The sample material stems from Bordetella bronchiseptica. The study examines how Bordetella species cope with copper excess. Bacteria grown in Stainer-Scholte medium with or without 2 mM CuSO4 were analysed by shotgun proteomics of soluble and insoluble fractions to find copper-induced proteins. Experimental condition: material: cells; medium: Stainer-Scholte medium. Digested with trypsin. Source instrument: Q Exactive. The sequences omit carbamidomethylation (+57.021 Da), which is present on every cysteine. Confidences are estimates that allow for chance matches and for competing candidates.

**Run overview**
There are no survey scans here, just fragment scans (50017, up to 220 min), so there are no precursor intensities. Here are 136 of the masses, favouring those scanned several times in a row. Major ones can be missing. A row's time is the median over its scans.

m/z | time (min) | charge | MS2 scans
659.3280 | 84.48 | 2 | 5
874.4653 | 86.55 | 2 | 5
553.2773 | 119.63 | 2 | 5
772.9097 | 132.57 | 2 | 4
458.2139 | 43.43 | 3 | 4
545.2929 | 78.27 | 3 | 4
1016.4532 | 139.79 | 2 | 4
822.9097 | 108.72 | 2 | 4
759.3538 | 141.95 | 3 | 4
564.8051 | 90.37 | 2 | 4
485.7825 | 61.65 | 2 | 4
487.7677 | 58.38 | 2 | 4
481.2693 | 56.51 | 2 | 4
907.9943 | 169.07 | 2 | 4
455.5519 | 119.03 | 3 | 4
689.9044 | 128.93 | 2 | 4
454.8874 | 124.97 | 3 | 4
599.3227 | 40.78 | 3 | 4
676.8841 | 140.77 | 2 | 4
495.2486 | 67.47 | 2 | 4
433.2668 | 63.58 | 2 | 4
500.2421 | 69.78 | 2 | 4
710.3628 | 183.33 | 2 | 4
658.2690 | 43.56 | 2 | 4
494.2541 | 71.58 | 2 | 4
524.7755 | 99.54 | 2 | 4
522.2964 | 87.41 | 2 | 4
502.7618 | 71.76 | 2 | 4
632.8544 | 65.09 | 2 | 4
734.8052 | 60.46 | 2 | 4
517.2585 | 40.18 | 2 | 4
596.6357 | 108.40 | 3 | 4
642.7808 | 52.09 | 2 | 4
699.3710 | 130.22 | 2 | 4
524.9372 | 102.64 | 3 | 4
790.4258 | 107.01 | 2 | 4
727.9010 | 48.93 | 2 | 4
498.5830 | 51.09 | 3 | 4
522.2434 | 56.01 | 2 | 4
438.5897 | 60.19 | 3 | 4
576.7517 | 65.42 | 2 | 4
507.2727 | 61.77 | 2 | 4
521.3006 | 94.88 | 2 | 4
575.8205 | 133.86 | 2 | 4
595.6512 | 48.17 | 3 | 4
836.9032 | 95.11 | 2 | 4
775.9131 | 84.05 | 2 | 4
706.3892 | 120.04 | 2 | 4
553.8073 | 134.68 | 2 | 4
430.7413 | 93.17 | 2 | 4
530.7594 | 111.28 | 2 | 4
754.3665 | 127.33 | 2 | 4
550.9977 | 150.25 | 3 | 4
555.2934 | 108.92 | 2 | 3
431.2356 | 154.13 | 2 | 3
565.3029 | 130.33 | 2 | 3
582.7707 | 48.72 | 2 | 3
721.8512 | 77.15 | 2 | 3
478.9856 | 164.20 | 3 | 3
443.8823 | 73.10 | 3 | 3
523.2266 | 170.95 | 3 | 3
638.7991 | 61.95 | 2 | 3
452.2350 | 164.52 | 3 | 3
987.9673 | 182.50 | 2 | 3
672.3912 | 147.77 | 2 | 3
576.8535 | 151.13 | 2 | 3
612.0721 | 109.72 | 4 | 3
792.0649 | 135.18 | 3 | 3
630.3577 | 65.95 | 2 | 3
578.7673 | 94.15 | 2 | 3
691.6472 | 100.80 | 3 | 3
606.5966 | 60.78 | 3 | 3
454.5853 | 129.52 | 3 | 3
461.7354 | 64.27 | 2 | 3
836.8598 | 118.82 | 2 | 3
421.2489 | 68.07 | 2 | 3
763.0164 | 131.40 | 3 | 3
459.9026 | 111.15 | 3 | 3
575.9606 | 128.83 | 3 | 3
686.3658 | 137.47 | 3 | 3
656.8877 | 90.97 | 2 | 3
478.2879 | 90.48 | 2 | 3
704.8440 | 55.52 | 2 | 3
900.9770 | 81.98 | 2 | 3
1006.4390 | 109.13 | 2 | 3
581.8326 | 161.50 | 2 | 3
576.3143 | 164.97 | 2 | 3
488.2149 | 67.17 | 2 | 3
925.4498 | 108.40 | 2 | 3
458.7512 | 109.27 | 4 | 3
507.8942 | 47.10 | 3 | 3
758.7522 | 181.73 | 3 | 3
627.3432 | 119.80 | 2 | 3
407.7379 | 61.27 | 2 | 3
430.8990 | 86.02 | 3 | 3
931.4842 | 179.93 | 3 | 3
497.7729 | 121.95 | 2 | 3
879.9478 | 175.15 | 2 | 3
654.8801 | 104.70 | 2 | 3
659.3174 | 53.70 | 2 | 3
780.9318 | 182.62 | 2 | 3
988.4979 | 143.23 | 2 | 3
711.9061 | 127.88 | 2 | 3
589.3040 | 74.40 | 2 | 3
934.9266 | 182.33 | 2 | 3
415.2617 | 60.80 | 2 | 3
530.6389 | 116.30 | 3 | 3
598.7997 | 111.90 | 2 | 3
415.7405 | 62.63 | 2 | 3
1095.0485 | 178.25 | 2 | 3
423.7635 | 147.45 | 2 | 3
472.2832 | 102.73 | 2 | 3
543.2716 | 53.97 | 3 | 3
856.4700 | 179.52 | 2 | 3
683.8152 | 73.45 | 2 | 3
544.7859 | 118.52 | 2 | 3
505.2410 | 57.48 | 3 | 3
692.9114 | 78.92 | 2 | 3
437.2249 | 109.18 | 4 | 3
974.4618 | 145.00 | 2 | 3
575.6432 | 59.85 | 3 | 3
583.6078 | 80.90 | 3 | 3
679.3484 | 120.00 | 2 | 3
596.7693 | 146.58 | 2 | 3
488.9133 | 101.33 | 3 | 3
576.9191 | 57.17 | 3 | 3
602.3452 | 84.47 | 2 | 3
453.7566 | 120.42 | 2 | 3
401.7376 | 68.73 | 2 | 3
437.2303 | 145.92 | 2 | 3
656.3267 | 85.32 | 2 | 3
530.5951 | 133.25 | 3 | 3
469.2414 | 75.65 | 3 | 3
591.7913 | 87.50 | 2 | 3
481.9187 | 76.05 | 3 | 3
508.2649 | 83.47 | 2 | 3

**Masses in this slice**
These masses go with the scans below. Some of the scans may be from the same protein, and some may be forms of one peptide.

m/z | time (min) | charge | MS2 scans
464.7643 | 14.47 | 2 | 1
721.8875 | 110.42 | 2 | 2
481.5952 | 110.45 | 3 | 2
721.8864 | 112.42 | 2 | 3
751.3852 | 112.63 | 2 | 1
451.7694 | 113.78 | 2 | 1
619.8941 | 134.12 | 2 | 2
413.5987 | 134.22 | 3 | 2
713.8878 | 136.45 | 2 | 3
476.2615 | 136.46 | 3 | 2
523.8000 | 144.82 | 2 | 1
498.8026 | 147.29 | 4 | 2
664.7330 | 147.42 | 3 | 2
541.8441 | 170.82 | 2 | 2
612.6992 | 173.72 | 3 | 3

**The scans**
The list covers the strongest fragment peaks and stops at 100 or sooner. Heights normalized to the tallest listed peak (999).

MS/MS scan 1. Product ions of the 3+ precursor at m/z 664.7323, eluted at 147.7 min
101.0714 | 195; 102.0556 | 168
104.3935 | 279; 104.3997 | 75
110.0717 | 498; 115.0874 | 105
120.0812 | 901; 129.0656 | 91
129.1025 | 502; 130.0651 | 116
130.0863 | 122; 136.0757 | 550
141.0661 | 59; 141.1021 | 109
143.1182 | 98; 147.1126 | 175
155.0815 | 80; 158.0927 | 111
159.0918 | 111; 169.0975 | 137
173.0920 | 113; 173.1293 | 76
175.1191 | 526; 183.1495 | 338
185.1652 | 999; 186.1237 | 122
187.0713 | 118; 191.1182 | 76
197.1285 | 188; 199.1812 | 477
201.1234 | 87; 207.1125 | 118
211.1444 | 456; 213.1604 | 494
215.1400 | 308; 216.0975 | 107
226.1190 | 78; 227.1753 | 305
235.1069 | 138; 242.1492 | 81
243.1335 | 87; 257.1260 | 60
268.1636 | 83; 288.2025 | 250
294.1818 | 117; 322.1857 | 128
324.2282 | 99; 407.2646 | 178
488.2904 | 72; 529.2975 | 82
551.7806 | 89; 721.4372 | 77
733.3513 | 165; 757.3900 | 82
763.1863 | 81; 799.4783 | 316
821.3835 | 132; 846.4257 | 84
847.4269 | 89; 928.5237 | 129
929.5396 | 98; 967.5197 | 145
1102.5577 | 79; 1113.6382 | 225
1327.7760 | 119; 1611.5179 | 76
Peptide matches:
1) VIEPLITLGKEPTLANKR	very likely
Fragment matches: 102.06 [Imm-E] | 158.09 [y1-NH3] | 175.12 [y1] | 185.17 [a2] | 213.16 [b2] | 324.23 [internal PLI] | 488.29 [y4] | 799.48 [y7] | 928.52 [y8] | 1113.64 [y10] | 1327.78 [y12]

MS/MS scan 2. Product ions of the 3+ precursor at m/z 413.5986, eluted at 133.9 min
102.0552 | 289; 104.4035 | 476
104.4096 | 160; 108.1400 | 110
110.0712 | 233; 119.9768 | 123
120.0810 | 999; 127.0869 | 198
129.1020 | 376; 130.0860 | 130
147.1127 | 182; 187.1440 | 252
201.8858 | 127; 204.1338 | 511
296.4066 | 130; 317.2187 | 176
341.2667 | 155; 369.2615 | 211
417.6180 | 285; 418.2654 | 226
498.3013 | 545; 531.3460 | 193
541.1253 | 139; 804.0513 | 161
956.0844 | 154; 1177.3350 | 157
Peptide matches:
1) RVIEPLITLGK	near certain
Fragment matches: 102.06 [Imm-E] | 120.08 [b2-NH3++] | 129.10 [y1-H2O] | 130.09 [y1-NH3] | 147.11 [y1] | 204.13 [y2] | 317.22 [y3] | 341.27 [a3] | 369.26 [b3] | 418.27 [y4] | 498.30 [b4] | 531.35 [y5]

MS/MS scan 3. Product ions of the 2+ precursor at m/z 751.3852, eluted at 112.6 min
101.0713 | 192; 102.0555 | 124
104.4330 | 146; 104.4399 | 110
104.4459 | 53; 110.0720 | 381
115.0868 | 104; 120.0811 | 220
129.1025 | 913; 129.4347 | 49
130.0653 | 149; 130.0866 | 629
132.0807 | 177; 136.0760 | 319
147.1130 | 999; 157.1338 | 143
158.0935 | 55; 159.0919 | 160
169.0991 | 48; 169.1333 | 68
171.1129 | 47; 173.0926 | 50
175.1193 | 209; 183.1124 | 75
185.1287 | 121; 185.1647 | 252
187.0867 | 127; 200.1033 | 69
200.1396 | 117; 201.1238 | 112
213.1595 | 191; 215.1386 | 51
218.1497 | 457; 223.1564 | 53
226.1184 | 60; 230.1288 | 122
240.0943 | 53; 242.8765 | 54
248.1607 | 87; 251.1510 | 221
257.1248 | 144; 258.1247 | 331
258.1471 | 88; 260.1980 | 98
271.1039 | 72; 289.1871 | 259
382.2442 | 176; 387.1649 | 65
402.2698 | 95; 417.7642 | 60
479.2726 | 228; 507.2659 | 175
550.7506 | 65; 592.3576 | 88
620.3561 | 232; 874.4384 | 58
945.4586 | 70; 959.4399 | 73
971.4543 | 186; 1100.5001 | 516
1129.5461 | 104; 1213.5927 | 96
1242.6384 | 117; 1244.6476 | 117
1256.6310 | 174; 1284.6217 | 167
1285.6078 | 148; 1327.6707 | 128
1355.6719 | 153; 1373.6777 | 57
Peptide matches:
1) AWEAIREDEIAAK	near certain
Fragment matches: 102.06 [Imm-E] | 129.10 [y1-H2O] | 130.09 [y1-NH3] | 147.11 [y1] | 159.09 [Imm-W] | 200.14 [y2-H2O] | 201.12 [y2-NH3] | 218.15 [y2] | 230.13 [a2] | 258.12 [b2] | 289.19 [y3] | 387.16 [b3] | 402.27 [y4] | 550.75 [b9++] | 971.45 [b8] | 1100.50 [b9] | 1213.59 [b10] | 1244.65 [y11] | 1256.63 [a11] | 1284.62 [b11] | 1327.67 [a12] | 1355.67 [b12]

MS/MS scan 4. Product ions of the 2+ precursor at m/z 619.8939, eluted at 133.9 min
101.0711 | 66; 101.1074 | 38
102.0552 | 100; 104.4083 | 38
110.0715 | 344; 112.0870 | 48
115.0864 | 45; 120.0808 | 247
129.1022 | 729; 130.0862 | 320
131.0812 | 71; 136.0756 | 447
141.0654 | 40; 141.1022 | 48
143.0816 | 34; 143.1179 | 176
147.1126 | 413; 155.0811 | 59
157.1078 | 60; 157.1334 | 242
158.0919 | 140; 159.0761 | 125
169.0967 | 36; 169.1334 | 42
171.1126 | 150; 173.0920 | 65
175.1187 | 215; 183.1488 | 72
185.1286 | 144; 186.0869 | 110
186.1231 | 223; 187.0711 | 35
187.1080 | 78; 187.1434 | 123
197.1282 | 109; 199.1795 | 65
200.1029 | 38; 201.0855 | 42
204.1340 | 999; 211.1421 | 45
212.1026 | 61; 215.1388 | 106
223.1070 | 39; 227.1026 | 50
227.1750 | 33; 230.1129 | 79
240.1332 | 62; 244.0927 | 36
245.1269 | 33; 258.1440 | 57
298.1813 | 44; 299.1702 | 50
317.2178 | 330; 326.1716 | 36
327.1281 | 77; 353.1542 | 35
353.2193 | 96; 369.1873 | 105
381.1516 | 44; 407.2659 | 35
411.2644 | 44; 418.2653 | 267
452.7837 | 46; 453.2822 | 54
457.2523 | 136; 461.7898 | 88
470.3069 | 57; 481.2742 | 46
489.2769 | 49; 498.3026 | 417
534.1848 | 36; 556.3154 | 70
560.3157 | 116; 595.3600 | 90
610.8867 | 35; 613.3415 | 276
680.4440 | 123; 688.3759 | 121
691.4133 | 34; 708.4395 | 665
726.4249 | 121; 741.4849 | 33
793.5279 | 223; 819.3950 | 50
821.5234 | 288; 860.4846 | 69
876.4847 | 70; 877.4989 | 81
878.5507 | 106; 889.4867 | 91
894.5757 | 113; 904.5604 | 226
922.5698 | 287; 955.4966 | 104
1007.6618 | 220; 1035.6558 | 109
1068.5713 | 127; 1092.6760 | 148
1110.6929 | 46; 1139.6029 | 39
The same neutral mass as scan 2, at another charge and at about the same time. Recurring here: that scan's b4, y1, y2, y3 and y4.
Peptide matches:
1) RVIEPLITLGK	near certain
Fragment matches: 101.11 [Imm-K] | 102.06 [Imm-E] | 112.09 [Imm-R-NH3] | 129.10 [y1-H2O] | 130.09 [y1-NH3] | 147.11 [y1] | 186.12 [y2-H2O] | 187.11 [y2-NH3] | 204.13 [y2] | 298.18 [b5++] | 317.22 [y3] | 411.26 [b7++] | 418.27 [y4] | 452.78 [b8-H2O++] | 461.79 [b8++] | 470.31 [a4] | 481.27 [b4-NH3] | 498.30 [b4] | 595.36 [b5] | 610.89 [parent-H2O++] | 680.44 [a6] | 691.41 [b6-NH3] | 708.44 [b6] | 741.48 [y7] | 793.53 [a7] | 821.52 [b7] | 894.58 [a8] | 904.56 [b8-H2O] | 922.57 [b8] | 1007.66 [a9] | 1035.66 [b9] | 1092.68 [b10]

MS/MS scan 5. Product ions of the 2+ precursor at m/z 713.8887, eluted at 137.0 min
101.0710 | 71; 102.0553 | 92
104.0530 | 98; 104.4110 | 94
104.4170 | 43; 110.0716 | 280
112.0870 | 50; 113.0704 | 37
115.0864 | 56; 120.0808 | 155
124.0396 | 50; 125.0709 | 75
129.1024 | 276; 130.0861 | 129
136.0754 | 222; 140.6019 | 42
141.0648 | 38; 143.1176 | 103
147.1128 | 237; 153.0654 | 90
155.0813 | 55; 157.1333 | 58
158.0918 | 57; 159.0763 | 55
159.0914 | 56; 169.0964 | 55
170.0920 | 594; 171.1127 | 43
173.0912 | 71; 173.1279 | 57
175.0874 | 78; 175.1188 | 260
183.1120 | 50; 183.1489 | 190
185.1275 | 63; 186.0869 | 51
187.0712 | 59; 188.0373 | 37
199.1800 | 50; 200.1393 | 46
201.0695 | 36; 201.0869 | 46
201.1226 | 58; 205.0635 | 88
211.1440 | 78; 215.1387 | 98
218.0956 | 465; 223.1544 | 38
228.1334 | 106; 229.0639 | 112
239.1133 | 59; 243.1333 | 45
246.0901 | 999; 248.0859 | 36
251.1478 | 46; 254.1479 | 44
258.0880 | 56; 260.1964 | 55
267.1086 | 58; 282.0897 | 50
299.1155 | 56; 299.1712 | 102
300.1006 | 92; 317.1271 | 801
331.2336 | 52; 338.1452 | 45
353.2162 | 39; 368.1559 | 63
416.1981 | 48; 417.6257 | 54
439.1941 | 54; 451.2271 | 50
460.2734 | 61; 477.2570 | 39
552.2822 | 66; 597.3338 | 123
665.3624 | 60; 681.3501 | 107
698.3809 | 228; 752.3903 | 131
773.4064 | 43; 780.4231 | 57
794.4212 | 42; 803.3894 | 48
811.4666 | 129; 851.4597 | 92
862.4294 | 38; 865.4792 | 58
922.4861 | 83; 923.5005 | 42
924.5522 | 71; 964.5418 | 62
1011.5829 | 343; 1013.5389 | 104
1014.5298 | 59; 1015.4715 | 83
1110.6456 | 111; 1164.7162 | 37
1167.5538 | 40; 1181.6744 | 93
Peptide matches:
1) NMAVSLITHEAIK	toss-up
2) NMAVSLLTHEAIK	toss-up
Leucine and isoleucine cannot be told apart here.
Fragment matches (best match): 102.06 [Imm-E] | 104.05 [Imm-M] | 110.07 [Imm-H] | 129.10 [y1-H2O] | 130.09 [y1-NH3] | 143.12 [internal AV-CO] | 147.11 [y1] | 157.13 [internal AI-CO] | 171.11 [internal AV] | 173.09 [internal EA-CO] | 173.13 [internal SL-CO] | 183.11 [internal SL-H2O] | 185.13 [internal AI] | 201.09 [internal EA] | 201.12 [internal SL] | 215.14 [internal IT] | 218.10 [a2] | 229.06 [b2-NH3] | 239.11 [internal TH] | 246.09 [b2] | 260.20 [y2] | 267.11 [internal HE] | 299.12 [b3-H2O] | 300.10 [b3-NH3] | 317.13 [b3] | 331.23 [y3] | 338.15 [internal HEA] | 368.16 [internal THE] | 416.20 [b4] | 439.19 [internal THEA] | 451.23 [internal HEAI] | 460.27 [y4] | 597.33 [y5] | 681.35 [y6-NH3] | 698.38 [y6] | 811.47 [y7] | 924.55 [y8] | 1011.58 [y9] | 1110.65 [y10] | 1181.67 [y11]

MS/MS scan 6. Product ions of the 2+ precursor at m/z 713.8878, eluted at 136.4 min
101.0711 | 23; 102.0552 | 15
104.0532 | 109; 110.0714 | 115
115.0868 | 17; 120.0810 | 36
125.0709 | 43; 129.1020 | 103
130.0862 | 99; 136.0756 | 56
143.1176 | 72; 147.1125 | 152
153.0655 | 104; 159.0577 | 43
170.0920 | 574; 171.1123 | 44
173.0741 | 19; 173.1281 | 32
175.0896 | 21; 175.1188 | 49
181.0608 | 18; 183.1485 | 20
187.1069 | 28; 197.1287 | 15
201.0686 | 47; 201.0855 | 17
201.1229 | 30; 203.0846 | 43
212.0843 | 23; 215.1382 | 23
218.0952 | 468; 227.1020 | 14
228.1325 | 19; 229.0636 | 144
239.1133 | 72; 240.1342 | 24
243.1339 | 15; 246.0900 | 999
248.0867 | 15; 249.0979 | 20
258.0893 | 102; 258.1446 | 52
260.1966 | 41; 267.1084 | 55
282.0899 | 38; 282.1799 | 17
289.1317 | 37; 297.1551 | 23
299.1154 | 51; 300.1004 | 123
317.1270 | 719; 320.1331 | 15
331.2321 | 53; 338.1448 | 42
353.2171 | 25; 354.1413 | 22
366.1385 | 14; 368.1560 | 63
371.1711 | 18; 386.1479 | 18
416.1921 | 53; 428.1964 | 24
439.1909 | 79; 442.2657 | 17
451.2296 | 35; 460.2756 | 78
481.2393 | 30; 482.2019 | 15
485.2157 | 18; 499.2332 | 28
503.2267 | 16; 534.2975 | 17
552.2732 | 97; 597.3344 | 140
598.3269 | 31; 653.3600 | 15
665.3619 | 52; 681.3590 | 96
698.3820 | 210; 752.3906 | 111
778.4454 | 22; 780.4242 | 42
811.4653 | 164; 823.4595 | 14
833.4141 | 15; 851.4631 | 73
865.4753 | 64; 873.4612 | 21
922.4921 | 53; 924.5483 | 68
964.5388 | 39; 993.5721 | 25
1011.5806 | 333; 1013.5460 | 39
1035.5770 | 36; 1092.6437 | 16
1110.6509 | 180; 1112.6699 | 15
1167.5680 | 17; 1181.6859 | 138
Peptide matches:
1) NMAVSLITHEAIK	toss-up
2) NMAVSLLTHEAIK	toss-up
Leucine and isoleucine cannot be told apart here.
Fragment matches (best match): 102.06 [Imm-E] | 104.05 [Imm-M] | 110.07 [Imm-H] | 129.10 [y1-H2O] | 130.09 [y1-NH3] | 143.12 [internal AV-CO] | 147.11 [y1] | 171.11 [internal AV] | 173.13 [internal SL-CO] | 175.09 [internal MA-CO] | 187.11 [internal VS] | 197.13 [internal IT-H2O] | 201.09 [internal EA] | 201.12 [internal SL] | 203.08 [internal MA] | 215.14 [internal IT] | 218.10 [a2] | 229.06 [b2-NH3] | 239.11 [internal TH] | 240.13 [internal AVS-H2O] | 246.09 [b2] | 249.10 [internal HE-H2O] | 258.14 [internal AVS] | 260.20 [y2] | 267.11 [internal HE] | 289.13 [a3] | 299.12 [b3-H2O] | 300.10 [b3-NH3] | 317.13 [b3] | 320.13 [internal HEA-H2O] | 331.23 [y3] | 338.14 [internal HEA] | 368.16 [internal THE] | 416.19 [b4] | 439.19 [internal THEA] | 442.27 [y4-H2O] | 451.23 [internal HEAI] | 460.28 [y4] | 481.24 [internal ITHE] | 485.22 [b5-H2O] | 503.23 [b5] | 597.33 [y5] | 681.36 [y6-NH3] | 698.38 [y6] | 811.47 [y7] | 924.55 [y8] | 993.57 [y9-H2O] | 1011.58 [y9] | 1092.64 [y10-H2O] | 1110.65 [y10] | 1181.69 [y11]

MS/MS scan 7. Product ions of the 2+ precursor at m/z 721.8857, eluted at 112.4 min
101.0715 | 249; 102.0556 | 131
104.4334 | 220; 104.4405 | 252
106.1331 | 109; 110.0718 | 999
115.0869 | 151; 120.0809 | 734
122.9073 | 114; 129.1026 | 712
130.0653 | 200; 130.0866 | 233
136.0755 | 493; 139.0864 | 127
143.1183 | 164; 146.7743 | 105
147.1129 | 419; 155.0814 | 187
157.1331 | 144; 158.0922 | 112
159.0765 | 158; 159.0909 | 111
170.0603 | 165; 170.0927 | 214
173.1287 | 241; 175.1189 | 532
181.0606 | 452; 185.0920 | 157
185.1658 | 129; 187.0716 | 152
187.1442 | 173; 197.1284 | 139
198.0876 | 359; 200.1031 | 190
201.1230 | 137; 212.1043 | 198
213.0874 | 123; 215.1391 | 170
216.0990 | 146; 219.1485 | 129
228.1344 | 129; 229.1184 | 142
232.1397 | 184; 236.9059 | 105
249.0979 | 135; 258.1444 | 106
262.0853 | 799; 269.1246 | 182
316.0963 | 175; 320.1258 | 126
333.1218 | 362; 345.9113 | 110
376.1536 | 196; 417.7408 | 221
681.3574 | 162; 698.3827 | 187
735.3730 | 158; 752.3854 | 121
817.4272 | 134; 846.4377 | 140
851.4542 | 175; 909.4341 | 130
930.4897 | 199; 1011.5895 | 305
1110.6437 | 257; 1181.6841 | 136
Peptide matches:
1) NM[+15.9949]AVSLITHEAIK	toss-up
2) NM[+15.9949]AVSLLTHEAIK	toss-up
Leucine and isoleucine cannot be told apart here.
Fragment matches (best match): 102.06 [Imm-E] | 110.07 [Imm-H] | 129.10 [y1-H2O] | 130.09 [y1-NH3] | 147.11 [y1] | 198.09 [b2-CH4SO] | 258.14 [internal AVS] | 262.09 [b2] | 269.12 [b3-CH4SO] | 316.10 [b3-NH3] | 333.12 [b3] | 681.36 [y6-NH3] | 698.38 [y6] | 846.44 [b8] | 1011.59 [y9] | 1110.64 [y10] | 1181.68 [y11]

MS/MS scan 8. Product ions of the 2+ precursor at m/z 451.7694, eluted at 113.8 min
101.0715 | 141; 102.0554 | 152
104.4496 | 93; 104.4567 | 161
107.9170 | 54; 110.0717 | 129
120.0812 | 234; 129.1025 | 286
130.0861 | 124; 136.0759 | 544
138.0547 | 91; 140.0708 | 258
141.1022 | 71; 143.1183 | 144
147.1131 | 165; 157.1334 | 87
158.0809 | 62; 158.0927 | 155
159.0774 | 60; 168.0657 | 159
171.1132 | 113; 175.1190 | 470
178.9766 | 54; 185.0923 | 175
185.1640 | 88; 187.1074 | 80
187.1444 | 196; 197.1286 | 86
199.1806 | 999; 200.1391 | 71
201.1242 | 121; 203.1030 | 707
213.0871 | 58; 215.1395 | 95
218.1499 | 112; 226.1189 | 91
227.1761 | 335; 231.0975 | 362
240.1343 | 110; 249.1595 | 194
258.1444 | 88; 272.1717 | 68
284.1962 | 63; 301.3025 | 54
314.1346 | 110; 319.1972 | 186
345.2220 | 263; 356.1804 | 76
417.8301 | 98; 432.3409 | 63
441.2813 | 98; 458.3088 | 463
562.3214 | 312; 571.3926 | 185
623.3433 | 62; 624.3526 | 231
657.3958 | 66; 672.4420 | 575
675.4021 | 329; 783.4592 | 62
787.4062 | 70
Peptide matches:
1) TETILGIR	near certain
Fragment matches: 102.06 [Imm-E] | 158.09 [y1-NH3] | 175.12 [y1] | 203.10 [a2] | 213.09 [b2-H2O] | 231.10 [b2] | 284.20 [internal ILG] | 314.13 [b3-H2O] | 345.22 [y3] | 441.28 [y4-NH3] | 458.31 [y4] | 571.39 [y5] | 672.44 [y6]

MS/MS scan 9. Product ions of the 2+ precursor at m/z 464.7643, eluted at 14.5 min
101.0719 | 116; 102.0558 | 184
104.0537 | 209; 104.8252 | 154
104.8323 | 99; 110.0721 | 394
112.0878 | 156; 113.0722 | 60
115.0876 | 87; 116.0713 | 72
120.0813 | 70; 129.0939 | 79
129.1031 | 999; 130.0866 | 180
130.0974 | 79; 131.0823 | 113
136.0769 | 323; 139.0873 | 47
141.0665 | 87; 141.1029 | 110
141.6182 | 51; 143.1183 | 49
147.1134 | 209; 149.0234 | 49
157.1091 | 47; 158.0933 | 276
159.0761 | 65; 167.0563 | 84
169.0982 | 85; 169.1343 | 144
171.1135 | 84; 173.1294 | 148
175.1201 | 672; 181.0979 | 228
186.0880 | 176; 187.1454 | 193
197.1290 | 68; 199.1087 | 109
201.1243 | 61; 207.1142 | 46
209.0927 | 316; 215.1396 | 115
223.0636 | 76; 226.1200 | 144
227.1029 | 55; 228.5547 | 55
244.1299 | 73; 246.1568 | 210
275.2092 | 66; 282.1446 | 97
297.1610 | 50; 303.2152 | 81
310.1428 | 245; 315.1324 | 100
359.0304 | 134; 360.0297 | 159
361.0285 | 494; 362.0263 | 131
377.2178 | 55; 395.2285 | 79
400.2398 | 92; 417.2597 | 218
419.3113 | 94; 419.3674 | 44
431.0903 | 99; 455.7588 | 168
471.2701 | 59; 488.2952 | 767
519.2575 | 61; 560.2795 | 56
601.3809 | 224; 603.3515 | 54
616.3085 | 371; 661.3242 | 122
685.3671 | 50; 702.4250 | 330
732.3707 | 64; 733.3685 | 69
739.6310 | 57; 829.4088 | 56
Peptide matches:
1) EPTLANKR	near certain
Fragment matches: 102.06 [a1] | 112.09 [Imm-R-NH3] | 157.11 [y1-H2O] | 158.09 [y1-NH3] | 175.12 [y1] | 199.11 [a2] | 209.09 [b2-H2O] | 227.10 [b2] | 303.22 [y2] | 310.14 [b3-H2O] | 400.24 [y7++] | 417.26 [y3] | 455.76 [parent-H2O++] | 471.27 [y4-NH3] | 488.30 [y4] | 601.38 [y5] | 702.43 [y6]

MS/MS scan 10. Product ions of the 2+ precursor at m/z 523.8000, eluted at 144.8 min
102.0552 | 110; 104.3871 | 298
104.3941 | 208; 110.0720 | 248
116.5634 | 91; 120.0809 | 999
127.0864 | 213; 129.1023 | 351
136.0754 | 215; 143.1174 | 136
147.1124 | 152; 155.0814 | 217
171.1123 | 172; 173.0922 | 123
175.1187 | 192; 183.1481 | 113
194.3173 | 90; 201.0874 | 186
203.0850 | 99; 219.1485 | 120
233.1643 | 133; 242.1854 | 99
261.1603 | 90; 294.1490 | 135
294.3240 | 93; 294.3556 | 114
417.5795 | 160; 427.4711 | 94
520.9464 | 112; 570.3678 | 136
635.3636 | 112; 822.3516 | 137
Peptide matches: not identified

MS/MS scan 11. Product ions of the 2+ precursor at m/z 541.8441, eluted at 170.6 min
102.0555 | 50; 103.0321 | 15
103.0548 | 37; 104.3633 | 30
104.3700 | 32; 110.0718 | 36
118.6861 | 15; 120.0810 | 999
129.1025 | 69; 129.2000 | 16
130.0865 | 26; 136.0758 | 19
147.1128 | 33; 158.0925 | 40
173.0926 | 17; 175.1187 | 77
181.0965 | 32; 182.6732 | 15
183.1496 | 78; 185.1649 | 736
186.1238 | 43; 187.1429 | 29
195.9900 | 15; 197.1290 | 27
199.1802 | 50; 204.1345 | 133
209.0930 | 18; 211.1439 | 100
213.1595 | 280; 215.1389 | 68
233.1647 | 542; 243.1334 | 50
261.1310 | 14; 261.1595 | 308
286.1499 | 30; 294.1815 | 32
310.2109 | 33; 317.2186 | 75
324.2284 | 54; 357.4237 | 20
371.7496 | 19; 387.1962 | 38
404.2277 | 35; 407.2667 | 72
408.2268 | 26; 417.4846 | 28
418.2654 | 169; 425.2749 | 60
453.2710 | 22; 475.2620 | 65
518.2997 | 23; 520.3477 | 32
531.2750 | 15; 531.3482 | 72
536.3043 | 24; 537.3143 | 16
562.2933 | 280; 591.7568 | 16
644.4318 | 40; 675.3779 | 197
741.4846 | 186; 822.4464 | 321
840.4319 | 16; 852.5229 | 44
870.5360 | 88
Relative to scan 4, the neutral mass is about 156.10 Da lighter. Shared peaks include that scan's y1, y2, y3, y4 and y7.
Peptide matches:
1) VIEPLITLGK	near certain
Fragment matches: 102.06 [Imm-E] | 129.10 [y1-H2O] | 130.09 [y1-NH3] | 147.11 [y1] | 185.16 [a2] | 186.12 [y2-H2O] | 204.13 [y2] | 213.16 [b2] | 317.22 [y3] | 324.23 [internal PLI] | 418.27 [y4] | 425.27 [internal PLIT] | 453.27 [internal IEPL] | 531.35 [y5] | 644.43 [y6] | 741.48 [y7] | 852.52 [y8-H2O] | 870.54 [y8]
Further peaks fit a co-eluting peptide: FLFLSATGAR, charge 2, m/z 541.80; its peaks: 175.12 [y1] | 261.16 [b2] | 404.23 [y4] | 408.23 [b3] | 475.26 [y5] | 562.29 [y6] | 675.38 [y7] | 822.45 [y8]

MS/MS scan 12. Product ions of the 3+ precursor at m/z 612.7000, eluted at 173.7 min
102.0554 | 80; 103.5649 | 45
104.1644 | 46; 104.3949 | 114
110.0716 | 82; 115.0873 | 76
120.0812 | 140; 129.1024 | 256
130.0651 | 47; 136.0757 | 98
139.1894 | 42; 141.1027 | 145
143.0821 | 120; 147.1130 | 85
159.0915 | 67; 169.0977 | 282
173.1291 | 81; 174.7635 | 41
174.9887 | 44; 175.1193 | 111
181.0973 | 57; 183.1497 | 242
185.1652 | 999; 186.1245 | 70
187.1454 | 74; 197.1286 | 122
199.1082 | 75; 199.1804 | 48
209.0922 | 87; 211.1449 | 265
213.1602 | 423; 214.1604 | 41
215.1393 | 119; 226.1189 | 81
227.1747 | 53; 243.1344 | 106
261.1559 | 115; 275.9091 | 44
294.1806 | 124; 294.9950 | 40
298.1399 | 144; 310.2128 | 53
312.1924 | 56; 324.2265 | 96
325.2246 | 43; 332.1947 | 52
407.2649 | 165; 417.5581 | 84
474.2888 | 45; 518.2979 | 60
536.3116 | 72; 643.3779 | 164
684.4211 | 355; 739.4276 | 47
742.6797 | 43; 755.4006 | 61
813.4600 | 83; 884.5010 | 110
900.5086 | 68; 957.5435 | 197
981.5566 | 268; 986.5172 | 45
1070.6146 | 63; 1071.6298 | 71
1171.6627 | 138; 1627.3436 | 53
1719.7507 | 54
Compared with scan 1, this peptide measures about 156.10 Da lighter. The peaks in common include scan 1's b2. Moved by the same mass: scan 1's y4 to 332.19 (y3 here), y7 to 643.38 (y6 here), y10 to 957.54 (y9 here), y12 to 1171.66 (y11 here).
Peptide matches:
1) VIEPLITLGKEPTLANK	near certain
Fragment matches: 102.06 [Imm-E] | 129.10 [y1-H2O] | 147.11 [y1] | 185.17 [a2] | 213.16 [b2] | 261.16 [y2] | 294.18 [internal PTL-H2O] | 312.19 [internal PTL] | 324.23 [internal PLI] | 332.19 [y3] | 643.38 [y6] | 739.43 [y14-NH3++] | 755.40 [y7-NH3] | 900.51 [y8] | 957.54 [y9] | 1070.61 [y10] | 1171.66 [y11]

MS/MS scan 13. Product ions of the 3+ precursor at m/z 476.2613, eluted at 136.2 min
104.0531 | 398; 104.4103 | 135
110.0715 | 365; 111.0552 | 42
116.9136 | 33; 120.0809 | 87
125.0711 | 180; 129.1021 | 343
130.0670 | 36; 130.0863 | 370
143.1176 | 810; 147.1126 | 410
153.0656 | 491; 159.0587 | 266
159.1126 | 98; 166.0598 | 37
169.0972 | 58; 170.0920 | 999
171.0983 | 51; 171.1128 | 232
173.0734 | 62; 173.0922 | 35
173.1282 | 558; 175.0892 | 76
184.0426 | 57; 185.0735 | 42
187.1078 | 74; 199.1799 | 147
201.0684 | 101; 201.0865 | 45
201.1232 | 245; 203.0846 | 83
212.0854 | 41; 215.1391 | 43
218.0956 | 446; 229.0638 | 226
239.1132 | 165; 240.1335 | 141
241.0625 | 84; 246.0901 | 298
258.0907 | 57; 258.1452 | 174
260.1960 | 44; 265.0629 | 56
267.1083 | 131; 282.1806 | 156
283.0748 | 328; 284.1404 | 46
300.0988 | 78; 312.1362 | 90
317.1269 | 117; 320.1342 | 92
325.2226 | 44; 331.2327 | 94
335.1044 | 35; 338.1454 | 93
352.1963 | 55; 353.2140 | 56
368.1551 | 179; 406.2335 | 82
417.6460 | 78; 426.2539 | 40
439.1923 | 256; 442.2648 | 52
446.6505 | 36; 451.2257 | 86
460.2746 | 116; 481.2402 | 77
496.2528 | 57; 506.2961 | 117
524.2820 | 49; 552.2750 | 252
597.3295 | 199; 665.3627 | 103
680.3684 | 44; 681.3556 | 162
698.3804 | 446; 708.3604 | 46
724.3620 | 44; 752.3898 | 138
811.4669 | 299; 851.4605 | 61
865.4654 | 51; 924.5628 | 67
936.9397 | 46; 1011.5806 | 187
Peptide matches:
1) NMAVSLITHEAIK	toss-up
2) NMAVSLLTHEAIK	toss-up
Leucine and isoleucine cannot be told apart here.
Fragment matches (best match): 104.05 [Imm-M] | 110.07 [Imm-H] | 129.10 [y1-H2O] | 130.09 [y1-NH3] | 147.11 [y1] | 218.10 [a2] | 229.06 [b2-NH3] | 240.13 [internal AVS-H2O] | 246.09 [b2] | 258.15 [internal AVS] | 260.20 [y2] | 300.10 [b3-NH3] | 317.13 [b3] | 320.13 [internal HEA-H2O] | 331.23 [y3] | 338.15 [internal HEA] | 352.20 [internal ITH] | 368.16 [internal THE] | 406.23 [y7++] | 439.19 [internal THEA] | 442.26 [y4-H2O] | 451.23 [internal HEAI] | 460.27 [y4] | 481.24 [internal ITHE] | 506.30 [y9++] | 597.33 [y5] | 680.37 [y6-H2O] | 681.36 [y6-NH3] | 698.38 [y6] | 811.47 [y7] | 1011.58 [y9]

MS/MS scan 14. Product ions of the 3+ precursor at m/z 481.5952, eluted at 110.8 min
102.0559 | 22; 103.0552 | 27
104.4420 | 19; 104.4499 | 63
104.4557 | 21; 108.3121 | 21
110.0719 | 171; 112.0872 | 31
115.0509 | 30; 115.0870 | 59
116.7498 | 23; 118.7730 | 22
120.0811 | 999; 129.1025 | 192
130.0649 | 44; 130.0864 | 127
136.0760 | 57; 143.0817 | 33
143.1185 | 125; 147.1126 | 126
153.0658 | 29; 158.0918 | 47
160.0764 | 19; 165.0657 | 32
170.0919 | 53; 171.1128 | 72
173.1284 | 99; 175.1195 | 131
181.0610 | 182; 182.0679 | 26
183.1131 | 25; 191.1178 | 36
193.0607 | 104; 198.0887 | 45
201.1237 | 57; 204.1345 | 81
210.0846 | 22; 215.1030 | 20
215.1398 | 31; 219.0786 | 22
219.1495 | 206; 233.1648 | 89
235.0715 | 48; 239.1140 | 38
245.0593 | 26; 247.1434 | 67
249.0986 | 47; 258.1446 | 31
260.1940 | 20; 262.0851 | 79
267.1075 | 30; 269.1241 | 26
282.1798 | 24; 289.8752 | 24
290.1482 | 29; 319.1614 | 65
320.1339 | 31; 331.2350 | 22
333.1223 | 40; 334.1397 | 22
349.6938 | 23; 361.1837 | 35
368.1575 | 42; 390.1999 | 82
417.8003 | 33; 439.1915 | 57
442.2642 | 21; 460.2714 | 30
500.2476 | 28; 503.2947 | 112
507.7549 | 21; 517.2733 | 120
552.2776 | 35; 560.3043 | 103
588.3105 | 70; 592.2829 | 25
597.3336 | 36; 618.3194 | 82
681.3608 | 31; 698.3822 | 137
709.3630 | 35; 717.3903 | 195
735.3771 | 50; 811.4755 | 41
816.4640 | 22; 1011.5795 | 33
Peptide matches:
1) NM[+15.9949]AVSLITHEAIK	toss-up
2) NM[+15.9949]AVSLLTHEAIK	toss-up
Leucine and isoleucine cannot be told apart here.
Fragment matches (best match): 102.06 [Imm-E] | 110.07 [Imm-H] | 129.10 [y1-H2O] | 130.09 [y1-NH3] | 147.11 [y1] | 198.09 [b2-CH4SO] | 245.06 [b2-NH3] | 260.19 [y2] | 262.09 [b2] | 269.12 [b3-CH4SO] | 331.24 [y3] | 333.12 [b3] | 349.69 [y6++] | 442.26 [y4-H2O] | 460.27 [y4] | 597.33 [y5] | 681.36 [y6-NH3] | 698.38 [y6] | 1011.58 [y9]

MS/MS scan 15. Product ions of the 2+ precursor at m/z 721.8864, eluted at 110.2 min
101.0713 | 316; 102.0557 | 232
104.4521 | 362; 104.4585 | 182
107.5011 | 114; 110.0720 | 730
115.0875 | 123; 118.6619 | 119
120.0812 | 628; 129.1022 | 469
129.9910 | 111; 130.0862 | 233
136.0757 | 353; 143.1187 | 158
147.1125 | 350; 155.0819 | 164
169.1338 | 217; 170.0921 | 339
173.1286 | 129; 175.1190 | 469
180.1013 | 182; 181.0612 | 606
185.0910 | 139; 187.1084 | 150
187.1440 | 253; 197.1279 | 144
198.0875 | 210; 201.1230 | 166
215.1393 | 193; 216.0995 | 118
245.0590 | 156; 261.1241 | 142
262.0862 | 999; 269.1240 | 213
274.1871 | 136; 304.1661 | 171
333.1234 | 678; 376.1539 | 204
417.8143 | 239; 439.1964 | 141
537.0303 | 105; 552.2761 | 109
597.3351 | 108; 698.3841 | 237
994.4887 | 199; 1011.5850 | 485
Peptide matches:
1) NM[+15.9949]AVSLITHEAIK	toss-up
2) NM[+15.9949]AVSLLTHEAIK	toss-up
Leucine and isoleucine cannot be told apart here.
Fragment matches (best match): 102.06 [Imm-E] | 110.07 [Imm-H] | 129.10 [y1-H2O] | 130.09 [y1-NH3] | 147.11 [y1] | 198.09 [b2-CH4SO] | 245.06 [b2-NH3] | 262.09 [b2] | 269.12 [b3-CH4SO] | 333.12 [b3] | 439.20 [internal THEA] | 597.34 [y5] | 698.38 [y6] | 1011.59 [y9]

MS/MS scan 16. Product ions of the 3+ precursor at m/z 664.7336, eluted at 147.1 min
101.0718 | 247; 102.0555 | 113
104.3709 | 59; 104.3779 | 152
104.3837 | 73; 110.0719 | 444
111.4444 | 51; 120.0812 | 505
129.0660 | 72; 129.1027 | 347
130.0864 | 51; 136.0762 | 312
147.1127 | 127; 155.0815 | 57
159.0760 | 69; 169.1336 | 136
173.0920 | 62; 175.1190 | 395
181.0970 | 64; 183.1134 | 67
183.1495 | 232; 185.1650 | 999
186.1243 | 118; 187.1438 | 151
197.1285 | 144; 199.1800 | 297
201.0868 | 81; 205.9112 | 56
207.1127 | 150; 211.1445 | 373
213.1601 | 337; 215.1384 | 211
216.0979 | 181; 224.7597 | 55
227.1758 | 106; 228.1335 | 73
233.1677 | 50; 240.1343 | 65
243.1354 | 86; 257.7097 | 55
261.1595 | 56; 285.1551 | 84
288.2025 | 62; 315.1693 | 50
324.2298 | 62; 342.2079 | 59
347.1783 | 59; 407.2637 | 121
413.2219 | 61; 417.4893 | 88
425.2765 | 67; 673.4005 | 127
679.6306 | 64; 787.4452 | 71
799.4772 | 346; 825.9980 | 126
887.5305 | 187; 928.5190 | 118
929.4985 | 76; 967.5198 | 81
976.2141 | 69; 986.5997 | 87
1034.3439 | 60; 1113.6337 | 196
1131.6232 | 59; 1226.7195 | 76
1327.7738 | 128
The same precursor as scan 1. The peaks in common include scan 1's b2, y1, y7, y8, y10 and y12.
Peptide matches:
1) VIEPLITLGKEPTLANKR	very likely
Fragment matches: 102.06 [Imm-E] | 175.12 [y1] | 185.17 [a2] | 213.16 [b2] | 324.23 [internal PLI] | 425.28 [internal PLIT] | 799.48 [y7] | 826.00 [y15++] | 928.52 [y8] | 1113.63 [y10] | 1226.72 [y11] | 1327.77 [y12]

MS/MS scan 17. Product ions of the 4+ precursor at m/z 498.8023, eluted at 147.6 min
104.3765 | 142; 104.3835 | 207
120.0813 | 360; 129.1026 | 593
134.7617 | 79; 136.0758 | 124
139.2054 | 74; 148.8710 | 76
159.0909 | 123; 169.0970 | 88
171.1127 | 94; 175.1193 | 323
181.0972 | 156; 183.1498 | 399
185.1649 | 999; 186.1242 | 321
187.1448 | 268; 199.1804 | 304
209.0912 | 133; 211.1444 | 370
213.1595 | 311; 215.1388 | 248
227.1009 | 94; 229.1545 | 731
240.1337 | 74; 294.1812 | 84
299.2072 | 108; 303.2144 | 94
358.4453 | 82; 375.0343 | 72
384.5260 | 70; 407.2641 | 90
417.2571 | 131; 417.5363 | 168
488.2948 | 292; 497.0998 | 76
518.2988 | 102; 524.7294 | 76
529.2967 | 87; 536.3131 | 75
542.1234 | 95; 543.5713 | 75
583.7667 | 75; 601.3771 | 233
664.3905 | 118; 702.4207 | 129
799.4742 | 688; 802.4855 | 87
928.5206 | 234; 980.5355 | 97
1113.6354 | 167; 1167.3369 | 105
Same neutral mass as scan 16, at another charge and at about the same time. Recurring here: that scan's b2, y1, y7, y8 and y10.
Peptide matches:
1) VIEPLITLGKEPTLANKR	near certain
Fragment matches: 175.12 [y1] | 185.16 [a2] | 213.16 [b2] | 299.21 [internal LGK] | 303.21 [y2] | 417.26 [y3] | 488.29 [y4] | 601.38 [y5] | 664.39 [y12++] | 702.42 [y6] | 799.47 [y7] | 928.52 [y8] | 1113.64 [y10]

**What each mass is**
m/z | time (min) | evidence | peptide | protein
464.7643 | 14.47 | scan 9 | EPTLANKR | rplQ
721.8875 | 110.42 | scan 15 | NM[+15.9949]AVSLITHEAIK (I or L uncertain) | rplQ
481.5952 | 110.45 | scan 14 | NM[+15.9949]AVSLITHEAIK (I or L uncertain) | rplQ
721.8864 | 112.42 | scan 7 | NM[+15.9949]AVSLITHEAIK (I or L uncertain) | rplQ
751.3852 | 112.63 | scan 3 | AWEAIREDEIAAK | Branched-chain amino acid ABC transporter, permease protein (A0ABR4RDS9)
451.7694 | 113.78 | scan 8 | TETILGIR | Branched-chain amino acid ABC transporter, permease protein (A0ABR4RDS9)
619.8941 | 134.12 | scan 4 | RVIEPLITLGK | rplQ
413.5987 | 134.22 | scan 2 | RVIEPLITLGK | rplQ
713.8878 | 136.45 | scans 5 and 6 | NMAVSLITHEAIK (I or L uncertain) | rplQ
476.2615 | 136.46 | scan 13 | NMAVSLITHEAIK (I or L uncertain) | rplQ
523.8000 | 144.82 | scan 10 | unknown | -
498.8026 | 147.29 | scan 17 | VIEPLITLGKEPTLANKR | rplQ
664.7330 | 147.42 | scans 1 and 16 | VIEPLITLGKEPTLANKR | rplQ
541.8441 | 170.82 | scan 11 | VIEPLITLGK | rplQ
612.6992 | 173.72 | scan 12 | VIEPLITLGKEPTLANK | rplQ

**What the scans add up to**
- Scans 1, 2, 4, 5, 6, 7, 9, 11, 12, 13, 14, 15, 16 and 17: 6 peptides of Large ribosomal subunit protein bL17 (rplQ, Q7WR98). These scans cover residues 23-35 and 46-64 of its 131 residues.
- Scans 3 and 8: 2 peptides of Branched-chain amino acid ABC transporter, permease protein (L490_1824, A0ABR4RDS9). These scans cover residues 172-179 and 212-224 of its 362 residues.